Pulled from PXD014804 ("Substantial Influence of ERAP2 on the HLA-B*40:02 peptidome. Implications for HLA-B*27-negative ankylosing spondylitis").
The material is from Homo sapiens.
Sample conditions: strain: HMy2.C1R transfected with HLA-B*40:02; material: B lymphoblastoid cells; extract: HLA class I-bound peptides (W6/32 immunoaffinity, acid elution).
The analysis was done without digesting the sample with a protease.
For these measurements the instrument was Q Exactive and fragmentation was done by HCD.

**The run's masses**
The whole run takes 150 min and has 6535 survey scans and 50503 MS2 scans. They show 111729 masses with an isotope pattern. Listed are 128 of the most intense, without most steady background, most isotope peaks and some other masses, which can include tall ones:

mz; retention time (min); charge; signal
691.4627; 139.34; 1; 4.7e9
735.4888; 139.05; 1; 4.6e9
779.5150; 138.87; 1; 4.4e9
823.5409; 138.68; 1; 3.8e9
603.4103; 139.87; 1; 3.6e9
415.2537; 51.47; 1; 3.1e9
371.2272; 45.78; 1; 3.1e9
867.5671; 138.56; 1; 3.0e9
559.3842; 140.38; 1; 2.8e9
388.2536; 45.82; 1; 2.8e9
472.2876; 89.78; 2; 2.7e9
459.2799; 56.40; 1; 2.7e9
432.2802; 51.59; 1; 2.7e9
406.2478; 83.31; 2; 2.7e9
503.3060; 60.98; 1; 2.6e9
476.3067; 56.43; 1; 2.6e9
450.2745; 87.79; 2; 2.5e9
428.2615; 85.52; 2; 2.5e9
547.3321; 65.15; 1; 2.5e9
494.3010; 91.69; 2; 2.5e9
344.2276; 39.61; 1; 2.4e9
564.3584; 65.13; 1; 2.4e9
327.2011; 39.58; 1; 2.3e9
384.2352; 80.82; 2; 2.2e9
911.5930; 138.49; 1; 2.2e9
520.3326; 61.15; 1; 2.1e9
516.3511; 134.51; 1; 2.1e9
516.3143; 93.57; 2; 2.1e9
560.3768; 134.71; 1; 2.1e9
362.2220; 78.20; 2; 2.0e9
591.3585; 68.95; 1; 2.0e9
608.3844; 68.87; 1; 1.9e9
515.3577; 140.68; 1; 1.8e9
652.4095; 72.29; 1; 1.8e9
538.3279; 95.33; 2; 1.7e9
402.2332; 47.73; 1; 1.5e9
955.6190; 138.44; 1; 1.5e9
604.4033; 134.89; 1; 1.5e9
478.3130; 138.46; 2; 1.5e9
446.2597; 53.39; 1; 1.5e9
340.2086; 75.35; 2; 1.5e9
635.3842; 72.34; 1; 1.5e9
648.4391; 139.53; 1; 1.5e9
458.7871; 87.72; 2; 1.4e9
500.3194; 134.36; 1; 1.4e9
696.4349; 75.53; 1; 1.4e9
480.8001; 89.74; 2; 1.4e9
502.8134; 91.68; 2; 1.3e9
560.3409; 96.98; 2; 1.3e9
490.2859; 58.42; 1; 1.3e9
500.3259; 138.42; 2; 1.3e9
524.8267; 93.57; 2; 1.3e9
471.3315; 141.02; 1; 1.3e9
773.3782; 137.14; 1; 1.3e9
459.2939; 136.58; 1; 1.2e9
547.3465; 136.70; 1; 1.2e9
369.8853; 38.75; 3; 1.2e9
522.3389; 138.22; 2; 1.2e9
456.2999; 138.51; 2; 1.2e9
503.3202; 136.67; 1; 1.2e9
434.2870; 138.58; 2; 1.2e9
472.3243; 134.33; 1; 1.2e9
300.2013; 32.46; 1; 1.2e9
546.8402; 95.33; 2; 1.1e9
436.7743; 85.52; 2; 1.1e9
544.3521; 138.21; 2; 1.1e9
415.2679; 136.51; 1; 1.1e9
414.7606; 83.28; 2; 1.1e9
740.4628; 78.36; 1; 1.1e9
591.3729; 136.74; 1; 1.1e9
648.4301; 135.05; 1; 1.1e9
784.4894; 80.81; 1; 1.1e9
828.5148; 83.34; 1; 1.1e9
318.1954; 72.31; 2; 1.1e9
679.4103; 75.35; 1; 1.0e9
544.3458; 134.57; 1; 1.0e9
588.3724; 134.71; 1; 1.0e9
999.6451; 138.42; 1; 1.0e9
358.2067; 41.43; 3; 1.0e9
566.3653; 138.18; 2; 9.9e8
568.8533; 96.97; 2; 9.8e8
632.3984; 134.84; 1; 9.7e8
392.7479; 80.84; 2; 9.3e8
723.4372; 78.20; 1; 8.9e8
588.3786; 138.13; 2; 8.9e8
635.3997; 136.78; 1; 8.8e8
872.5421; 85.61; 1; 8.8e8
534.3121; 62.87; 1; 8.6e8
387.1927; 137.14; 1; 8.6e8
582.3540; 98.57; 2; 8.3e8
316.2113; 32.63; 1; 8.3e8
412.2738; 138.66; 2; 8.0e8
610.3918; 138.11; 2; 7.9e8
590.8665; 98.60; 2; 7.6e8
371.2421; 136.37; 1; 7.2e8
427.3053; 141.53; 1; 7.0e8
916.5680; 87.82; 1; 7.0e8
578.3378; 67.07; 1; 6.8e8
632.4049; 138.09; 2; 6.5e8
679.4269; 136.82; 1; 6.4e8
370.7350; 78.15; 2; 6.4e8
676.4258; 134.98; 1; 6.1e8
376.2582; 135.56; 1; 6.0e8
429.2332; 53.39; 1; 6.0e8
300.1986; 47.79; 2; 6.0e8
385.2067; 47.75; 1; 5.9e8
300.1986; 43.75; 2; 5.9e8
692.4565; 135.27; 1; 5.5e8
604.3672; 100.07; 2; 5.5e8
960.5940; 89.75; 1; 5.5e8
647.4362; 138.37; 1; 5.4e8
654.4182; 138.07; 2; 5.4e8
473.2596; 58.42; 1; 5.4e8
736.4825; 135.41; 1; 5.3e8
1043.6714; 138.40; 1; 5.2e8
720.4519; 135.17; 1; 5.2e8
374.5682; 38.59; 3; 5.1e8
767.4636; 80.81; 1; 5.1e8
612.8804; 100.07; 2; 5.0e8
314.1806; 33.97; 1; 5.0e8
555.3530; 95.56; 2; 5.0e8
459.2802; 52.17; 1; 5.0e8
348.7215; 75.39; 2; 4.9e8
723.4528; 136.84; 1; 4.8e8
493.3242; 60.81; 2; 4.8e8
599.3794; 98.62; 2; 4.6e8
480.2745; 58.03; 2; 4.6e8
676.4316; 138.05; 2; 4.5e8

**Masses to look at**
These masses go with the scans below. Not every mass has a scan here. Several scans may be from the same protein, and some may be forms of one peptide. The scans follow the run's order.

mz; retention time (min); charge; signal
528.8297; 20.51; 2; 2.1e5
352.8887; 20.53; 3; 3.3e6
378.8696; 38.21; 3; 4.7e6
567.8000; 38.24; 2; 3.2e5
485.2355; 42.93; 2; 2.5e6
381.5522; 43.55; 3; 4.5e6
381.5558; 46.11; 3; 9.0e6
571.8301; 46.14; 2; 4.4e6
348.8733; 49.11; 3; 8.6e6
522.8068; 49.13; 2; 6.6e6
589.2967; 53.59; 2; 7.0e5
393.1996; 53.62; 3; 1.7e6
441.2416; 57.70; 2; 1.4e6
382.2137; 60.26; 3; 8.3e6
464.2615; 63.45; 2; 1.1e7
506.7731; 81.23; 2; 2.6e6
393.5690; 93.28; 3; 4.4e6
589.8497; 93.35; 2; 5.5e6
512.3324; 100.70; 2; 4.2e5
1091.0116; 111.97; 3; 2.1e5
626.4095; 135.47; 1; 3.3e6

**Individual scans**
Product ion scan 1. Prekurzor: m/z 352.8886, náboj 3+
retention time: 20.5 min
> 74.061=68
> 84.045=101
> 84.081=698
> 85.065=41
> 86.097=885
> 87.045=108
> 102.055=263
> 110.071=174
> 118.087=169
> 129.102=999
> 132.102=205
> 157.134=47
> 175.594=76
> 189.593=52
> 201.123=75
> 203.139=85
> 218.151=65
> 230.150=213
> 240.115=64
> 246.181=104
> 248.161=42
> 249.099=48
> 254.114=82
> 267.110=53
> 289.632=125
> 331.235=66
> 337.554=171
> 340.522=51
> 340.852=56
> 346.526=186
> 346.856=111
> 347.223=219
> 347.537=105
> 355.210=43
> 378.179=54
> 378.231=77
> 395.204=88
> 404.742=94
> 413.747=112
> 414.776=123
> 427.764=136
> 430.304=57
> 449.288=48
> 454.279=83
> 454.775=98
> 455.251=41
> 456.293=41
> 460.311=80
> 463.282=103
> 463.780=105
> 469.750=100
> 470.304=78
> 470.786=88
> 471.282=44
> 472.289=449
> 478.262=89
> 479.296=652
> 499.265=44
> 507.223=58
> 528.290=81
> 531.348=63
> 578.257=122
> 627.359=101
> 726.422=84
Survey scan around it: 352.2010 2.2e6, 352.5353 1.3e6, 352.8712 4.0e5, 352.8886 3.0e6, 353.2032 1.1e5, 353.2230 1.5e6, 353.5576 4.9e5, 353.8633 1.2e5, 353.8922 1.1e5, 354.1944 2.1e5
Fragment assignments: 132.10 y1 +L, 203.14 y2 +A, 331.24 y3 +K, 430.30 y4 +V, 414.78 y7++ +RNK, 479.30 y8++ +E, 499.27 b4, 627.36 b5 +K, 726.42 b6 +V, 427.76 b7++ +K, 463.28 b8++ +A, 470.79 y8-NH3++, 454.28 b8-H2O++, 454.78 b8-NH3++, 201.12 a2, 528.29 internal ERNK, 84.05 imm E-H2O, 84.08 imm K-NH3, 86.10 imm L/I, 102.06 imm E, 463.78 b8++ 13C
Top hit: VERNKVKAL [0.99]

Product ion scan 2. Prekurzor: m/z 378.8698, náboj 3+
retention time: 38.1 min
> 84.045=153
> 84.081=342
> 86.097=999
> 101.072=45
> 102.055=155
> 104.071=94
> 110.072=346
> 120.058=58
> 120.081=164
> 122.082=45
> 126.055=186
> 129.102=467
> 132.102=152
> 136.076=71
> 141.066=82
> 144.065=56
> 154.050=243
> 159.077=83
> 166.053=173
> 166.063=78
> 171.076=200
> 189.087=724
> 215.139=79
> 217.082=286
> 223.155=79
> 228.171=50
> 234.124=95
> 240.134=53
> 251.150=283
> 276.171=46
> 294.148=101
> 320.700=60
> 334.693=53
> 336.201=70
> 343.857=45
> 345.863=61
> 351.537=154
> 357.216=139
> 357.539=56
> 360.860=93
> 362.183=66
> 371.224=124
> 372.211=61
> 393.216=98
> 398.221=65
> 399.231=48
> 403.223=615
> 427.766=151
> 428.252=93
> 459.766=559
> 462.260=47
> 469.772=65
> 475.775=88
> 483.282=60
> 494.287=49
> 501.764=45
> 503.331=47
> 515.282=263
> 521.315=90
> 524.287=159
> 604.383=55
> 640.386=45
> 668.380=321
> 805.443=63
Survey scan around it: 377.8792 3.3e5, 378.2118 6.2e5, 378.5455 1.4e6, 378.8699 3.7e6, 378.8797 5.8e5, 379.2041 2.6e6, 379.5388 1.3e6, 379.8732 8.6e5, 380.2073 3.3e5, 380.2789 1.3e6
Fragment assignments: 166.05 y1 +M(+15.99), 294.15 y2 +K, 393.22 y3 +V, 521.32 y4 +K, 668.38 y5 +F, 334.69 y5++, 805.44 y6 +H, 403.22 y6++, 459.77 y7++ +I, 524.29 y8++ +E, 217.08 b2 +SE, 604.38 y5-CH4SO, 371.22 y6-CH4SO++, 427.77 y7-CH4SO++, 515.28 y8-H2O++, 189.09 a2, 357.54 prec-CH4SO+++, 223.16 internal IH-CO, 228.17 internal KV, 251.15 internal IH, 276.17 internal FK, 398.22 internal IHF, 503.33 internal FKVK, 84.05 imm E-H2O, 84.08 imm K-NH3, 86.10 imm L/I, 102.06 imm E, 110.07 imm H, 120.08 imm F
Top hit: SEIHFKVKM(+15.99) [0.99]

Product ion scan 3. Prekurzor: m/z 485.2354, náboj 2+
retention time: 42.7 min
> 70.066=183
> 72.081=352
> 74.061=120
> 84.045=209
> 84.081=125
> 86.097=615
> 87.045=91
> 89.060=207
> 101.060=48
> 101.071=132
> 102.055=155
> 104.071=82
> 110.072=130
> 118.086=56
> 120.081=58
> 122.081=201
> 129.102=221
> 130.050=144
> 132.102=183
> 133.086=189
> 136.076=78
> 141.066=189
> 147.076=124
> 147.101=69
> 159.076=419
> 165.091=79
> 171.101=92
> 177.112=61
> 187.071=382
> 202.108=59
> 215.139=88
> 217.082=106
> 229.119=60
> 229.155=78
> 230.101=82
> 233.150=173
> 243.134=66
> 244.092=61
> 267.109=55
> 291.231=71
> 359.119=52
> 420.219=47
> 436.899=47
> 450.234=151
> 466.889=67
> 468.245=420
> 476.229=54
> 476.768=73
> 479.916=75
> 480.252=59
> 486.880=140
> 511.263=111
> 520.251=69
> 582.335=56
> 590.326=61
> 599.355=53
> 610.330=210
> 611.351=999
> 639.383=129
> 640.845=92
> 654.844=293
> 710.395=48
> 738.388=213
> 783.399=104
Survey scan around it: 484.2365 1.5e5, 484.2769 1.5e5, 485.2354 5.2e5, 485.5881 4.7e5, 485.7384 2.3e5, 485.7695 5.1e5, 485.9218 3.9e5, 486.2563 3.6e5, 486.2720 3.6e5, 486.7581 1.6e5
Fragment assignments: 132.10 y1 +L, 611.35 y5, 783.40 y7 +GD, 187.07 b2 +GE, 244.09 b3 +G, 359.12 b4 +D, 243.13 y2-H2O, 159.08 a2, 476.23 prec-H2O++, 70.07 imm P, 84.05 imm E-H2O, 86.10 imm L/I, 102.06 imm E
Top hit: GEGDPRPEL [0.45]

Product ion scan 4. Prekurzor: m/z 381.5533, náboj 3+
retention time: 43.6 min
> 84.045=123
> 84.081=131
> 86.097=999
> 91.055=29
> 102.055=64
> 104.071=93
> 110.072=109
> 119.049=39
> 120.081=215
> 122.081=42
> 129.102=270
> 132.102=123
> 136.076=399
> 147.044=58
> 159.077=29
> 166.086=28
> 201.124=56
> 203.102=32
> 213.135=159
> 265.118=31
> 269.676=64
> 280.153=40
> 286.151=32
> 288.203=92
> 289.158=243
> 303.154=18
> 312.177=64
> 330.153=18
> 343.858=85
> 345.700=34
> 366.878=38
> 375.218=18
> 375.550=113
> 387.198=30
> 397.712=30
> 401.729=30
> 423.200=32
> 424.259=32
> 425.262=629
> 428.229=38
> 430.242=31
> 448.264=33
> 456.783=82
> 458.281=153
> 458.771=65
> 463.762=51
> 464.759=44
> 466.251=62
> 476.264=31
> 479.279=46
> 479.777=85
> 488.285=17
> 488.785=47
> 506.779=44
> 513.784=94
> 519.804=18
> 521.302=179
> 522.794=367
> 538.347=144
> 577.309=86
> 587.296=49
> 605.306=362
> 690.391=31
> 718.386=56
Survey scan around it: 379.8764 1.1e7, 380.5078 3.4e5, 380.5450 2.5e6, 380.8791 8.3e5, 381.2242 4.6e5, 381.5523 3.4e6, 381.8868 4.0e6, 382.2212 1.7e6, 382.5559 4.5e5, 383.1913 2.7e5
Fragment assignments: 132.10 y1 +L, 288.20 y2 +R, 425.26 y3 +H, 213.14 y3++, 538.35 y4 +I, 269.68 y4++, 456.78 y7++ +RAF, 521.30 y8++ +E, 387.20 b3 +TER, 605.31 b5 +AF, 303.15 b5++, 718.39 b6 +I, 428.23 b7++ +H, 448.26 y7-NH3++, 587.30 b5-H2O, 203.10 a2, 577.31 a5, 690.39 a6, 375.55 prec-H2O+++, 286.15 internal ER, 84.05 imm E-H2O, 86.10 imm L/I, 102.06 imm E, 110.07 imm H, 120.08 imm F
Top hit: TERAFIHRL [0.99]

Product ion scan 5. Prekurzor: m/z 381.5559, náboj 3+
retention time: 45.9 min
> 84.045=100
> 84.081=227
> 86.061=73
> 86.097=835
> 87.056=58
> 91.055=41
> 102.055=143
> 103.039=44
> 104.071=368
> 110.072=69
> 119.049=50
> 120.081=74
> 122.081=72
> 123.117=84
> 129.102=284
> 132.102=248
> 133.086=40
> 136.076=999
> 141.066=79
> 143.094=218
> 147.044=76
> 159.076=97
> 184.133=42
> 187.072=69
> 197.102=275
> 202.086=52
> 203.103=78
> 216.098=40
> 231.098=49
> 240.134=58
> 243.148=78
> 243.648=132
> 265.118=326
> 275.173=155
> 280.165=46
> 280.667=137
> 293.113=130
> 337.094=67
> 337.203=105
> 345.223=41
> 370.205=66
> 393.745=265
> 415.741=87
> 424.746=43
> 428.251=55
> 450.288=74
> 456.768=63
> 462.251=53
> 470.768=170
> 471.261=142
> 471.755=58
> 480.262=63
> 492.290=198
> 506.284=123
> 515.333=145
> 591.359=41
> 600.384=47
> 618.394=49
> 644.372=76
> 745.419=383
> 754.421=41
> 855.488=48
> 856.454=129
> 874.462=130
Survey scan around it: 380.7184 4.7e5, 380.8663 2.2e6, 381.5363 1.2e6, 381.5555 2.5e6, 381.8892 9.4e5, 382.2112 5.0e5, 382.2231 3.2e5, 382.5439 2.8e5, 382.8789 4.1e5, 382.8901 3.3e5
Fragment assignments: 132.10 y1 +L, 337.20 y5++, 393.75 y6++ +I, 450.29 y7++ +L, 754.42 b6, 506.28 b8++ +EK, 87.06 a1, 216.10 a2, 84.05 imm E-H2O, 84.08 imm K-NH3, 86.10 imm L/I, 102.06 imm E
Top hit: NELIRQEKL [0.99]

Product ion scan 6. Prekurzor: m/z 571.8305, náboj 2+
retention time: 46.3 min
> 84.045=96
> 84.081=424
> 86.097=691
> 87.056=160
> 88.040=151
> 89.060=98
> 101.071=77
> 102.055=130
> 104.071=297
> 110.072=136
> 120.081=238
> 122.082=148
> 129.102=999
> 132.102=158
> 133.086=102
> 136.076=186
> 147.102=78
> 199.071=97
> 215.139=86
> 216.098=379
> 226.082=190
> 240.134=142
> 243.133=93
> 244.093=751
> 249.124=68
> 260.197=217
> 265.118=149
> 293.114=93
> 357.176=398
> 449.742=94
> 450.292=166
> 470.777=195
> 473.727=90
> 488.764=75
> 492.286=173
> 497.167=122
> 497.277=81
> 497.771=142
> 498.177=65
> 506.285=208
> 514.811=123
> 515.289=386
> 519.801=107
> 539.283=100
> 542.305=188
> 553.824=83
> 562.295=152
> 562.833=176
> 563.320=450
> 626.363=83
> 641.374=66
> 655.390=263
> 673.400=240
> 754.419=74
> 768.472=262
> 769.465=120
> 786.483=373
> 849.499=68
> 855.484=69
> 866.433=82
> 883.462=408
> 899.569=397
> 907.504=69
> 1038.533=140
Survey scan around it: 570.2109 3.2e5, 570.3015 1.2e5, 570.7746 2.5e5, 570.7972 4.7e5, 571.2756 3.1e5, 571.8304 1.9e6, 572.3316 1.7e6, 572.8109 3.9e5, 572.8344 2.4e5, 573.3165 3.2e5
The same neutral mass as scan 5, in a different charge state and at about the same time. Recurring here: scan 5's b6, b8++, y1 and y7++.
Fragment assignments: 132.10 y1 +L, 260.20 y2 +K, 673.40 y5 +RQE, 786.48 y6 +I, 899.57 y7 +L, 450.29 y7++, 514.81 y8++ +E, 244.09 b2 +NE, 357.18 b3 +L, 626.36 b5 +IR, 754.42 b6 +Q, 883.46 b7 +E, 506.29 b8++ +K, 655.39 y5-H2O, 768.47 y6-H2O, 769.47 y6-NH3, 226.08 b2-H2O, 866.43 b7-NH3, 497.28 b8-H2O++, 497.77 b8-NH3++, 87.06 a1, 216.10 a2, 563.32 prec-NH3++, 215.14 internal EL-CO, 243.13 internal EL, 542.31 internal RQEK, 84.05 imm E-H2O, 84.08 imm K-NH3, 86.10 imm L/I, 101.07 imm Q, 102.06 imm E
Top hit: NELIRQEKL [0.99]

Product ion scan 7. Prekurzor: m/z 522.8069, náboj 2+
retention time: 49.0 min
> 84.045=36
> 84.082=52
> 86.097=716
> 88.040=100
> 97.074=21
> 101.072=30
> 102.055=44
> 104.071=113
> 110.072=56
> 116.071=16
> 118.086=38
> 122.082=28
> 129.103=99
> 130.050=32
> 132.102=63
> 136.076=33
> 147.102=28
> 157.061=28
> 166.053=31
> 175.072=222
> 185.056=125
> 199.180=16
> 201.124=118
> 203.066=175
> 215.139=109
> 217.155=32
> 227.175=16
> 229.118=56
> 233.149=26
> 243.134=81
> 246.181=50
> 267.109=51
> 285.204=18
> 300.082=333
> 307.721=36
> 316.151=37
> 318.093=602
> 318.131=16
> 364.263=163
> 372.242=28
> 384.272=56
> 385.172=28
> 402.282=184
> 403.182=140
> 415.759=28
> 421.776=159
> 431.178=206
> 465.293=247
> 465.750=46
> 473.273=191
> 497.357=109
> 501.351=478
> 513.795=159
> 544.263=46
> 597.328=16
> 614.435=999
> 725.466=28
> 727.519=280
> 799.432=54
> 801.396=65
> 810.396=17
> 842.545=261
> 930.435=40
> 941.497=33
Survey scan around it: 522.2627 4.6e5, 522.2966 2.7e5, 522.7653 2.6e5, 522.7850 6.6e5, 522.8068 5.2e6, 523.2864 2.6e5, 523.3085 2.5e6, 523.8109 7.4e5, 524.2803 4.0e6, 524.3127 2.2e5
Fragment assignments: 118.09 y1 +V, 246.18 y2 +K, 402.28 y3 +R, 501.35 y4 +V, 614.44 y5 +L, 307.72 y5++, 727.52 y6 +I, 364.26 y6++, 842.55 y7 +D, 421.78 y7++, 465.29 y8++ +S, 203.07 b2 +DS, 318.09 b3 +D, 431.18 b4 +I, 544.26 b5 +L, 799.43 b7 +VR, 384.27 y3-H2O, 185.06 b2-H2O, 300.08 b3-H2O, 88.04 a1, 175.07 a2, 403.18 a4, 199.18 internal IL-CO, 201.12 internal DI-CO, 227.18 internal IL, 229.12 internal DI, 285.20 internal RK, 316.15 internal SDI, 497.36 internal LVRK, 84.08 imm K-NH3, 86.10 imm L/I
Top hit: DSDILVRKV [0.99]

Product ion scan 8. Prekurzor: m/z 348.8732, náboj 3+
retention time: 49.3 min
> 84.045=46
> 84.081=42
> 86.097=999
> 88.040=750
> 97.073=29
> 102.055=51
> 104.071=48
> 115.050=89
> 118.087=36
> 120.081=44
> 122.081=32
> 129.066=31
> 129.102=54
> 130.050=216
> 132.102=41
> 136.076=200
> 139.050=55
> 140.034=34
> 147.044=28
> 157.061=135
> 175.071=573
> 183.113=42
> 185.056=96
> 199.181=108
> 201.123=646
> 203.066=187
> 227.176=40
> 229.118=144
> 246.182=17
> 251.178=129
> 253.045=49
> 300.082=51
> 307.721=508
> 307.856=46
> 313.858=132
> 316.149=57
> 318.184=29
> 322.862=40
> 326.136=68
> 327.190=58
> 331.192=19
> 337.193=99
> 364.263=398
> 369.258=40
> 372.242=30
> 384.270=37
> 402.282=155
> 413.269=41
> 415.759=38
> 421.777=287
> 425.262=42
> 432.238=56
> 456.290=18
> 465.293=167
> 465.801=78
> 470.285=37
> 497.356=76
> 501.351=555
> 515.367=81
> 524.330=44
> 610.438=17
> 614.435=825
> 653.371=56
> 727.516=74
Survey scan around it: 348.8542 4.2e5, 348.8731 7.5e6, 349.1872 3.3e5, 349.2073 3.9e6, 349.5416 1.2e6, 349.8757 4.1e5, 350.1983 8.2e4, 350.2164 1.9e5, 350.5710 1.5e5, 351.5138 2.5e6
Same neutral mass as scan 7, at another charge and at about the same time. Shared peaks include that scan's y3, y4, y5, y5++, y6, y6++, y7++ and y8++.
Fragment assignments: 118.09 y1 +V, 246.18 y2 +K, 402.28 y3 +R, 501.35 y4 +V, 251.18 y4++, 614.44 y5 +L, 307.72 y5++, 727.52 y6 +I, 364.26 y6++, 421.78 y7++ +D, 465.29 y8++ +S, 203.07 b2 +DS, 384.27 y3-H2O, 456.29 y8-H2O++, 185.06 b2-H2O, 300.08 b3-H2O, 88.04 a1, 175.07 a2, 199.18 internal IL-CO, 201.12 internal DI-CO, 227.18 internal IL, 229.12 internal DI, 316.15 internal SDI, 369.26 internal LVR, 497.36 internal LVRK, 84.08 imm K-NH3, 86.10 imm L/I
Top hit: DSDILVRKV [0.99]

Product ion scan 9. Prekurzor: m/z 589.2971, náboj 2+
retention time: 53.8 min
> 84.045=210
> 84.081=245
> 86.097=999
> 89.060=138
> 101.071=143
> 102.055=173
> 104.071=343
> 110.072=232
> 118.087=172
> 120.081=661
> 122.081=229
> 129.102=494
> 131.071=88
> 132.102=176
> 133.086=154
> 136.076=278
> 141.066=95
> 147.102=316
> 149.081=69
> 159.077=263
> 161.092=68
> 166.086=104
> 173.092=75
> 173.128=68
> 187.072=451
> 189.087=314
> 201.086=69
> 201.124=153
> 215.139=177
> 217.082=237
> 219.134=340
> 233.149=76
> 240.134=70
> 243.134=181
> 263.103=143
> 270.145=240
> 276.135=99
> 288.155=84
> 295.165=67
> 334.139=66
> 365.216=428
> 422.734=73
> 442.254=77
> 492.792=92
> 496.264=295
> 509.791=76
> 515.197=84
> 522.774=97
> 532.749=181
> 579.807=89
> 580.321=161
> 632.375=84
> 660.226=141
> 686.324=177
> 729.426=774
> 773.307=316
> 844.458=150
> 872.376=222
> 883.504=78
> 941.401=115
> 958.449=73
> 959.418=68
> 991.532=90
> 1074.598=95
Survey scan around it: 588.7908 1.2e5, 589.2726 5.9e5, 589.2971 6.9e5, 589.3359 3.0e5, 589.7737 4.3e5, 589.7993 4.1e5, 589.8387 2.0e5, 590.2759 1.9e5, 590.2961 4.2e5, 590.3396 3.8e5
Fragment assignments: 132.10 y1 +L, 632.38 y5, 729.43 y6 +P, 365.22 y6++, 844.46 y7 +D, 422.73 y7++, 991.53 y8 +F, 496.26 y8++, 187.07 b2 +GE, 334.14 b3 +F, 872.38 b8-H2O, 159.08 a2, 84.05 imm E-H2O, 84.08 imm K-NH3, 86.10 imm L/I, 102.06 imm E, 120.08 imm F
Top hit: GEFDPSKERL [0.99]

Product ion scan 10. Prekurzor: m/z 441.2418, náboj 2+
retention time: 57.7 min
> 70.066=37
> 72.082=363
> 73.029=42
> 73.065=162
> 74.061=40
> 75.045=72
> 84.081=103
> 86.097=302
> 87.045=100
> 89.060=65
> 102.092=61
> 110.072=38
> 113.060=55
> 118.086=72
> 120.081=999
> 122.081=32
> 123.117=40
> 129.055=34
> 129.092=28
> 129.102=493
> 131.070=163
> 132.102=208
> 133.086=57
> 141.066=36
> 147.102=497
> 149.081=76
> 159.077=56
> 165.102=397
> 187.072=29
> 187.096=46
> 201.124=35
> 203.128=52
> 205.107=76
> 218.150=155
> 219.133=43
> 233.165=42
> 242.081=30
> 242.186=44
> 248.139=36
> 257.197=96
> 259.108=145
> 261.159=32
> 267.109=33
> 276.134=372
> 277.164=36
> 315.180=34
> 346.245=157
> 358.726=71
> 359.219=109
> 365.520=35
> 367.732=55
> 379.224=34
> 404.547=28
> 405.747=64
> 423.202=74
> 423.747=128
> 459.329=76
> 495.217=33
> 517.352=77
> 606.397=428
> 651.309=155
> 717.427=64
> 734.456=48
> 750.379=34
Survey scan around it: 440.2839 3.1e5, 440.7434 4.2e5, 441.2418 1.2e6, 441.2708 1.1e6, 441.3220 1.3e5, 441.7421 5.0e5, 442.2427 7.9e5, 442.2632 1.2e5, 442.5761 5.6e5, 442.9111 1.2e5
Fragment assignments: 132.10 y1 +L, 267.11 b2 +HE, 495.22 b4 +VE, 651.31 b6 +VG, 750.38 b7 +V, 72.08 imm V, 86.10 imm L/I, 110.07 imm H
Top hit: HEVEVGVL [0.80]

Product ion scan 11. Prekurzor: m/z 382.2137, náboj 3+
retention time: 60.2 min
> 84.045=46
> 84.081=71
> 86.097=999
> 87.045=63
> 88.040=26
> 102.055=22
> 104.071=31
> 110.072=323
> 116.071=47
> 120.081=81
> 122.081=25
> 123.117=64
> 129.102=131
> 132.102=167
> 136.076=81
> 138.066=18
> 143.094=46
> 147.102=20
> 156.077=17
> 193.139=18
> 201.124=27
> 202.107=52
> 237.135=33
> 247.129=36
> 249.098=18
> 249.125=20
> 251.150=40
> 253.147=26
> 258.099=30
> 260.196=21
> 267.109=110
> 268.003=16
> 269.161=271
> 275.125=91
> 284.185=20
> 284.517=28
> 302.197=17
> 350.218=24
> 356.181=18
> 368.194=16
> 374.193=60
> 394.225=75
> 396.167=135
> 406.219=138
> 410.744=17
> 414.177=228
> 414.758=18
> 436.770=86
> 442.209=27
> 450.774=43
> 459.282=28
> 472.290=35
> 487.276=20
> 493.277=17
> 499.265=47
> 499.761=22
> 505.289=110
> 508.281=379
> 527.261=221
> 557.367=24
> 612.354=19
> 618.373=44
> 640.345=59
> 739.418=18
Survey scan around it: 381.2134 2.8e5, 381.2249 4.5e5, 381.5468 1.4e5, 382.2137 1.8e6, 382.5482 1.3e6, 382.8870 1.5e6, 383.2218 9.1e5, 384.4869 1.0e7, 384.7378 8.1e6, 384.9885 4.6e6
Fragment assignments: 132.10 y1 +L, 269.16 y2 +H, 406.22 y3 +H, 505.29 y4 +V, 253.15 y4++, 618.37 y5 +L, 267.11 b2 +HE, 414.18 b3 +F, 527.26 b4 +L, 640.35 b5 +L, 739.42 b6 +V, 251.15 y2-H2O, 487.28 y4-H2O, 249.10 b2-H2O, 396.17 b3-H2O, 499.27 a4, 612.35 a5, 237.14 internal VH, 247.13 internal HH-CO, 275.13 internal HH, 350.22 internal LVH, 374.19 internal VHH, 84.05 imm E-H2O, 86.10 imm L/I, 102.06 imm E, 110.07 imm H, 120.08 imm F
Top hit: HEFLLVHHL [0.99]

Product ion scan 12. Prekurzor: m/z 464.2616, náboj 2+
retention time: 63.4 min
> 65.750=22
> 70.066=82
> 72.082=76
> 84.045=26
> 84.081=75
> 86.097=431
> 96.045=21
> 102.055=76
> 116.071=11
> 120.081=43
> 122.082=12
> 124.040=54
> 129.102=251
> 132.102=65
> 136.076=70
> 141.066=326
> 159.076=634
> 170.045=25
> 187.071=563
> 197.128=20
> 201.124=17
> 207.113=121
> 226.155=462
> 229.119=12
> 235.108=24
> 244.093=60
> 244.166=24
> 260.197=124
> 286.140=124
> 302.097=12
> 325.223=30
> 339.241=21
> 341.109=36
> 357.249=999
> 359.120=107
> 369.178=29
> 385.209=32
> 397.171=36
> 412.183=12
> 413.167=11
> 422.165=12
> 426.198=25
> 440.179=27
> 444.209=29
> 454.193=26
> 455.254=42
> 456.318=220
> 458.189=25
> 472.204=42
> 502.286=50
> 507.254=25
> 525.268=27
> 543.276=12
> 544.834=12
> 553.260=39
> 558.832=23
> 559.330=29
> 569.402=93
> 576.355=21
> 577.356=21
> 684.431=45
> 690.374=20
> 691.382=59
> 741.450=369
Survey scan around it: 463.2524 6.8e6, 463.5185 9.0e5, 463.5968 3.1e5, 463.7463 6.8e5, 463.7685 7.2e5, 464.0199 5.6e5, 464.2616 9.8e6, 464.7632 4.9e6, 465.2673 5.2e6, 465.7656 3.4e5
Fragment assignments: 132.10 y1 +I, 260.20 y2 +K, 357.25 y3 +P, 456.32 y4 +V, 569.40 y5 +I, 684.43 y6 +D, 741.45 y7 +G, 187.07 b2 +GE, 244.09 b3 +G, 359.12 b4 +D, 472.20 b5 +I, 339.24 y3-H2O, 341.11 b4-H2O, 454.19 b5-H2O, 553.26 b6-H2O, 159.08 a2, 444.21 a5, 455.25 prec-H2O++, 197.13 internal VP, 201.12 internal DI-CO, 226.16 internal PK, 229.12 internal DI, 286.14 internal GDI, 302.10 internal EGD, 325.22 internal VPK, 385.21 internal GDIV, 70.07 imm P, 72.08 imm V, 84.05 imm E-H2O, 84.08 imm K-NH3, 86.10 imm L/I, 102.06 imm E
Top hit: GEGDIVPKI [0.99]

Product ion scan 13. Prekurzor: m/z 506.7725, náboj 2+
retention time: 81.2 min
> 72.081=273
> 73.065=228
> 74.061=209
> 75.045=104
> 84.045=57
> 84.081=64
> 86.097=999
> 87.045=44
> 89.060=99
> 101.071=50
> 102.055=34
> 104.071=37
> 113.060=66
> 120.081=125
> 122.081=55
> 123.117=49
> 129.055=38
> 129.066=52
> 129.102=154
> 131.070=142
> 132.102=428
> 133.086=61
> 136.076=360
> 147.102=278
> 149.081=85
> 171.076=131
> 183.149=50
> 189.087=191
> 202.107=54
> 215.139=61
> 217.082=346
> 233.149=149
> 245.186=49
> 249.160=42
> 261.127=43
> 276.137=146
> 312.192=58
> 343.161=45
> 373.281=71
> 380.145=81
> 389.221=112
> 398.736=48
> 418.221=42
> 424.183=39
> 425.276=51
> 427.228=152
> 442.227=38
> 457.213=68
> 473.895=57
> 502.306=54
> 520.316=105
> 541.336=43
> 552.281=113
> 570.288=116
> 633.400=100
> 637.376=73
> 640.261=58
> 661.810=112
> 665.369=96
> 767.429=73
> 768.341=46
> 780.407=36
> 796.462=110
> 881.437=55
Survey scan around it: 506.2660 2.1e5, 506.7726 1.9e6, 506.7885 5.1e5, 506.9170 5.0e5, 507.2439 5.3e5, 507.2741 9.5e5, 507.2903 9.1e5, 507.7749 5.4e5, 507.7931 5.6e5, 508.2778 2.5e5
Fragment assignments: 132.10 y1 +L, 245.19 y2 +I, 373.28 y3 +K, 520.32 y4 +M(+15.99), 633.40 y5 +L, 796.46 y6 +Y, 398.74 y6++, 217.08 b2 +TD, 380.15 b3 +Y, 640.26 b5 +LM(+15.99), 881.44 b7 +KI, 502.31 y4-H2O, 74.06 a1, 189.09 a2, 261.13 internal LM(+15.99), 276.14 internal M(+15.99)K, 389.22 internal LM(+15.99)K, 552.28 internal YLM(+15.99)K, 84.08 imm K-NH3, 86.10 imm L/I, 136.08 imm Y
Top hit: TDYLM(+15.99)KIL [0.99]

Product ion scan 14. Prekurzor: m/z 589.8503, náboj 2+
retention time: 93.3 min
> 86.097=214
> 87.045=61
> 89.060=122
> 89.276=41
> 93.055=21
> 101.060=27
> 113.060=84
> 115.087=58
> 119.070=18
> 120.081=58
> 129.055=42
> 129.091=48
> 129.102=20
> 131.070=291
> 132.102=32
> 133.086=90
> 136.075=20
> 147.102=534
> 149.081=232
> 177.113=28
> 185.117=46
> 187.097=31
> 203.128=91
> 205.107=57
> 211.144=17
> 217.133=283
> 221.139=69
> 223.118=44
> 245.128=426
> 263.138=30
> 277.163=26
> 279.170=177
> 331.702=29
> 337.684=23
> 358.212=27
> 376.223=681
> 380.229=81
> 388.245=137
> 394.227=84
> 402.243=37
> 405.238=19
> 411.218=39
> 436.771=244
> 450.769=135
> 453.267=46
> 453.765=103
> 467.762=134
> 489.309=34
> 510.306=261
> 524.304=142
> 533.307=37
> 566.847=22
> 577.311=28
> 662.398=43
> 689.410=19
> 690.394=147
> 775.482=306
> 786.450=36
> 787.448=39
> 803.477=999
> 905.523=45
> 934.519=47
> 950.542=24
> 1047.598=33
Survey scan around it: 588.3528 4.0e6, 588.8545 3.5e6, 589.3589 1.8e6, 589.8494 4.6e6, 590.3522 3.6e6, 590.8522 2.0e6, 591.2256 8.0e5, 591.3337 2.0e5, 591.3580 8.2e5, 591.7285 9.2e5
Fragment assignments: 132.10 y1 +L, 279.17 y2 +F, 376.22 y3 +P, 489.31 y4 +L, 577.31 b4, 690.39 b5 +L, 803.48 b6 +L, 402.24 b6++, 450.77 b7++ +P, 1047.60 b8 +F, 524.30 b8++, 358.21 y3-H2O, 786.45 b6-NH3, 662.40 a5, 775.48 a6, 86.10 imm L/I, 120.08 imm F, 136.08 imm Y
Top hit: REKYLLPFL [0.90]; ARYVSLIPFL [0.10]
Different peptides fit this precursor.

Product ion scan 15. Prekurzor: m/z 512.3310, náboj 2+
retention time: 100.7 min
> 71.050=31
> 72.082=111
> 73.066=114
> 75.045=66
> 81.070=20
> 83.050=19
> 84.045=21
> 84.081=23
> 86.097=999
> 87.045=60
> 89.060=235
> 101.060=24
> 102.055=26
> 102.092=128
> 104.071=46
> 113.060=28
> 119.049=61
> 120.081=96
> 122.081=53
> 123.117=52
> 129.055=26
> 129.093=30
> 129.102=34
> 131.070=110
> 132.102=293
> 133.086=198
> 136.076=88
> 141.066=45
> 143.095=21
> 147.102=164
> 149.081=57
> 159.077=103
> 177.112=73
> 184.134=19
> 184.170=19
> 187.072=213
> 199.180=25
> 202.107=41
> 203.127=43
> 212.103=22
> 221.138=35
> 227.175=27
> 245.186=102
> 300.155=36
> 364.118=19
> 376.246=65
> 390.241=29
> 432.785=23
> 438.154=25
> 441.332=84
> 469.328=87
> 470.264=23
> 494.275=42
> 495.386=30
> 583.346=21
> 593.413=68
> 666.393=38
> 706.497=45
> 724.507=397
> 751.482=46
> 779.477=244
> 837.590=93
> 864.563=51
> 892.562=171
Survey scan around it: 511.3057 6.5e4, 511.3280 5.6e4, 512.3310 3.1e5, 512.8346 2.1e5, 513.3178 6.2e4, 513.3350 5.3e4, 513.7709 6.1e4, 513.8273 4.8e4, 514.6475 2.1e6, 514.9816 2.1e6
Fragment assignments: 132.10 y1 +L, 245.19 y2 +L, 724.51 y6, 837.59 y7 +L, 187.07 b2 +GE, 300.16 b3 +L, 666.39 b6 +PRL, 779.48 b7 +L, 390.24 b7++, 892.56 b8 +L, 227.18 y2-H2O, 159.08 a2, 751.48 a7, 864.56 a8, 593.41 internal PRLLL, 84.05 imm E-H2O, 86.10 imm L/I, 102.06 imm E
Top hit: GELPRLLLL [0.99]

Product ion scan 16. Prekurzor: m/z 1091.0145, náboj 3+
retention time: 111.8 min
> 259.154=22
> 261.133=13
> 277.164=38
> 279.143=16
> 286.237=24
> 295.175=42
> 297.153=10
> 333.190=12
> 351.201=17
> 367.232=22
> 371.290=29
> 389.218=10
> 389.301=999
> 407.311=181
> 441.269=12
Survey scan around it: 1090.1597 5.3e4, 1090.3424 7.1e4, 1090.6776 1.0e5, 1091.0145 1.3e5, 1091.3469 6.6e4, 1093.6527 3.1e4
Fragment assignments: no ion series assigned
Top hit: unassigned

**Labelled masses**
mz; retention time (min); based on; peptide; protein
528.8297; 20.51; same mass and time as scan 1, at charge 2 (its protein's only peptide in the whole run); VERNKVKAL; WDR12 (rests on one peptide)
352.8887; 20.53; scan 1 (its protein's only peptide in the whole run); VERNKVKAL; WDR12 (rests on one peptide)
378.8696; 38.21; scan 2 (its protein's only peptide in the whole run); SEIHFKVKM(+15.99); SUMO1 (or a close relative) (rests on one peptide)
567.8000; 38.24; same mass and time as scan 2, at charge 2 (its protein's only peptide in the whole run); SEIHFKVKM(+15.99); SUMO1 (or a close relative) (rests on one peptide)
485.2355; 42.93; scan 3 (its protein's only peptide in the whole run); GEGDPRPEL (only a guess); ARHGEF17, if the peptide is right (rests on one peptide)
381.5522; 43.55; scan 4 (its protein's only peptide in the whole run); TERAFIHRL; YTHDC2 (rests on one peptide)
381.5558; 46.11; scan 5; NELIRQEKL; SPTBN1 (or a close relative)
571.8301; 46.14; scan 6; NELIRQEKL; SPTBN1 (or a close relative)
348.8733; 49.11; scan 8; DSDILVRKV; CCDC82
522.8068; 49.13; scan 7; DSDILVRKV; CCDC82
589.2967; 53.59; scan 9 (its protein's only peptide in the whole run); GEFDPSKERL; CCDC106 (rests on one peptide)
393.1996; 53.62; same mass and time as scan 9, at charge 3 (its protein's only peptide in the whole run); GEFDPSKERL; CCDC106 (rests on one peptide)
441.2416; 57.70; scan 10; HEVEVGVL (uncertain); AHCTF1, if the peptide is right
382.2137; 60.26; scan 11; HEFLLVHHL; AHCTF1
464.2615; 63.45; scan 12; GEGDIVPKI; KIF20A
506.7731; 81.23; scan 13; TDYLM(+15.99)KIL; ACTG1 (or a close relative)
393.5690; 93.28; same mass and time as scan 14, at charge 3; REKYLLPFL; LAPTM5
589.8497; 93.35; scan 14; REKYLLPFL; LAPTM5
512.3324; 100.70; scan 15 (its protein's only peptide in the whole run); GELPRLLLL; CD55 (rests on one peptide)
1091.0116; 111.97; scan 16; unlabelled; -
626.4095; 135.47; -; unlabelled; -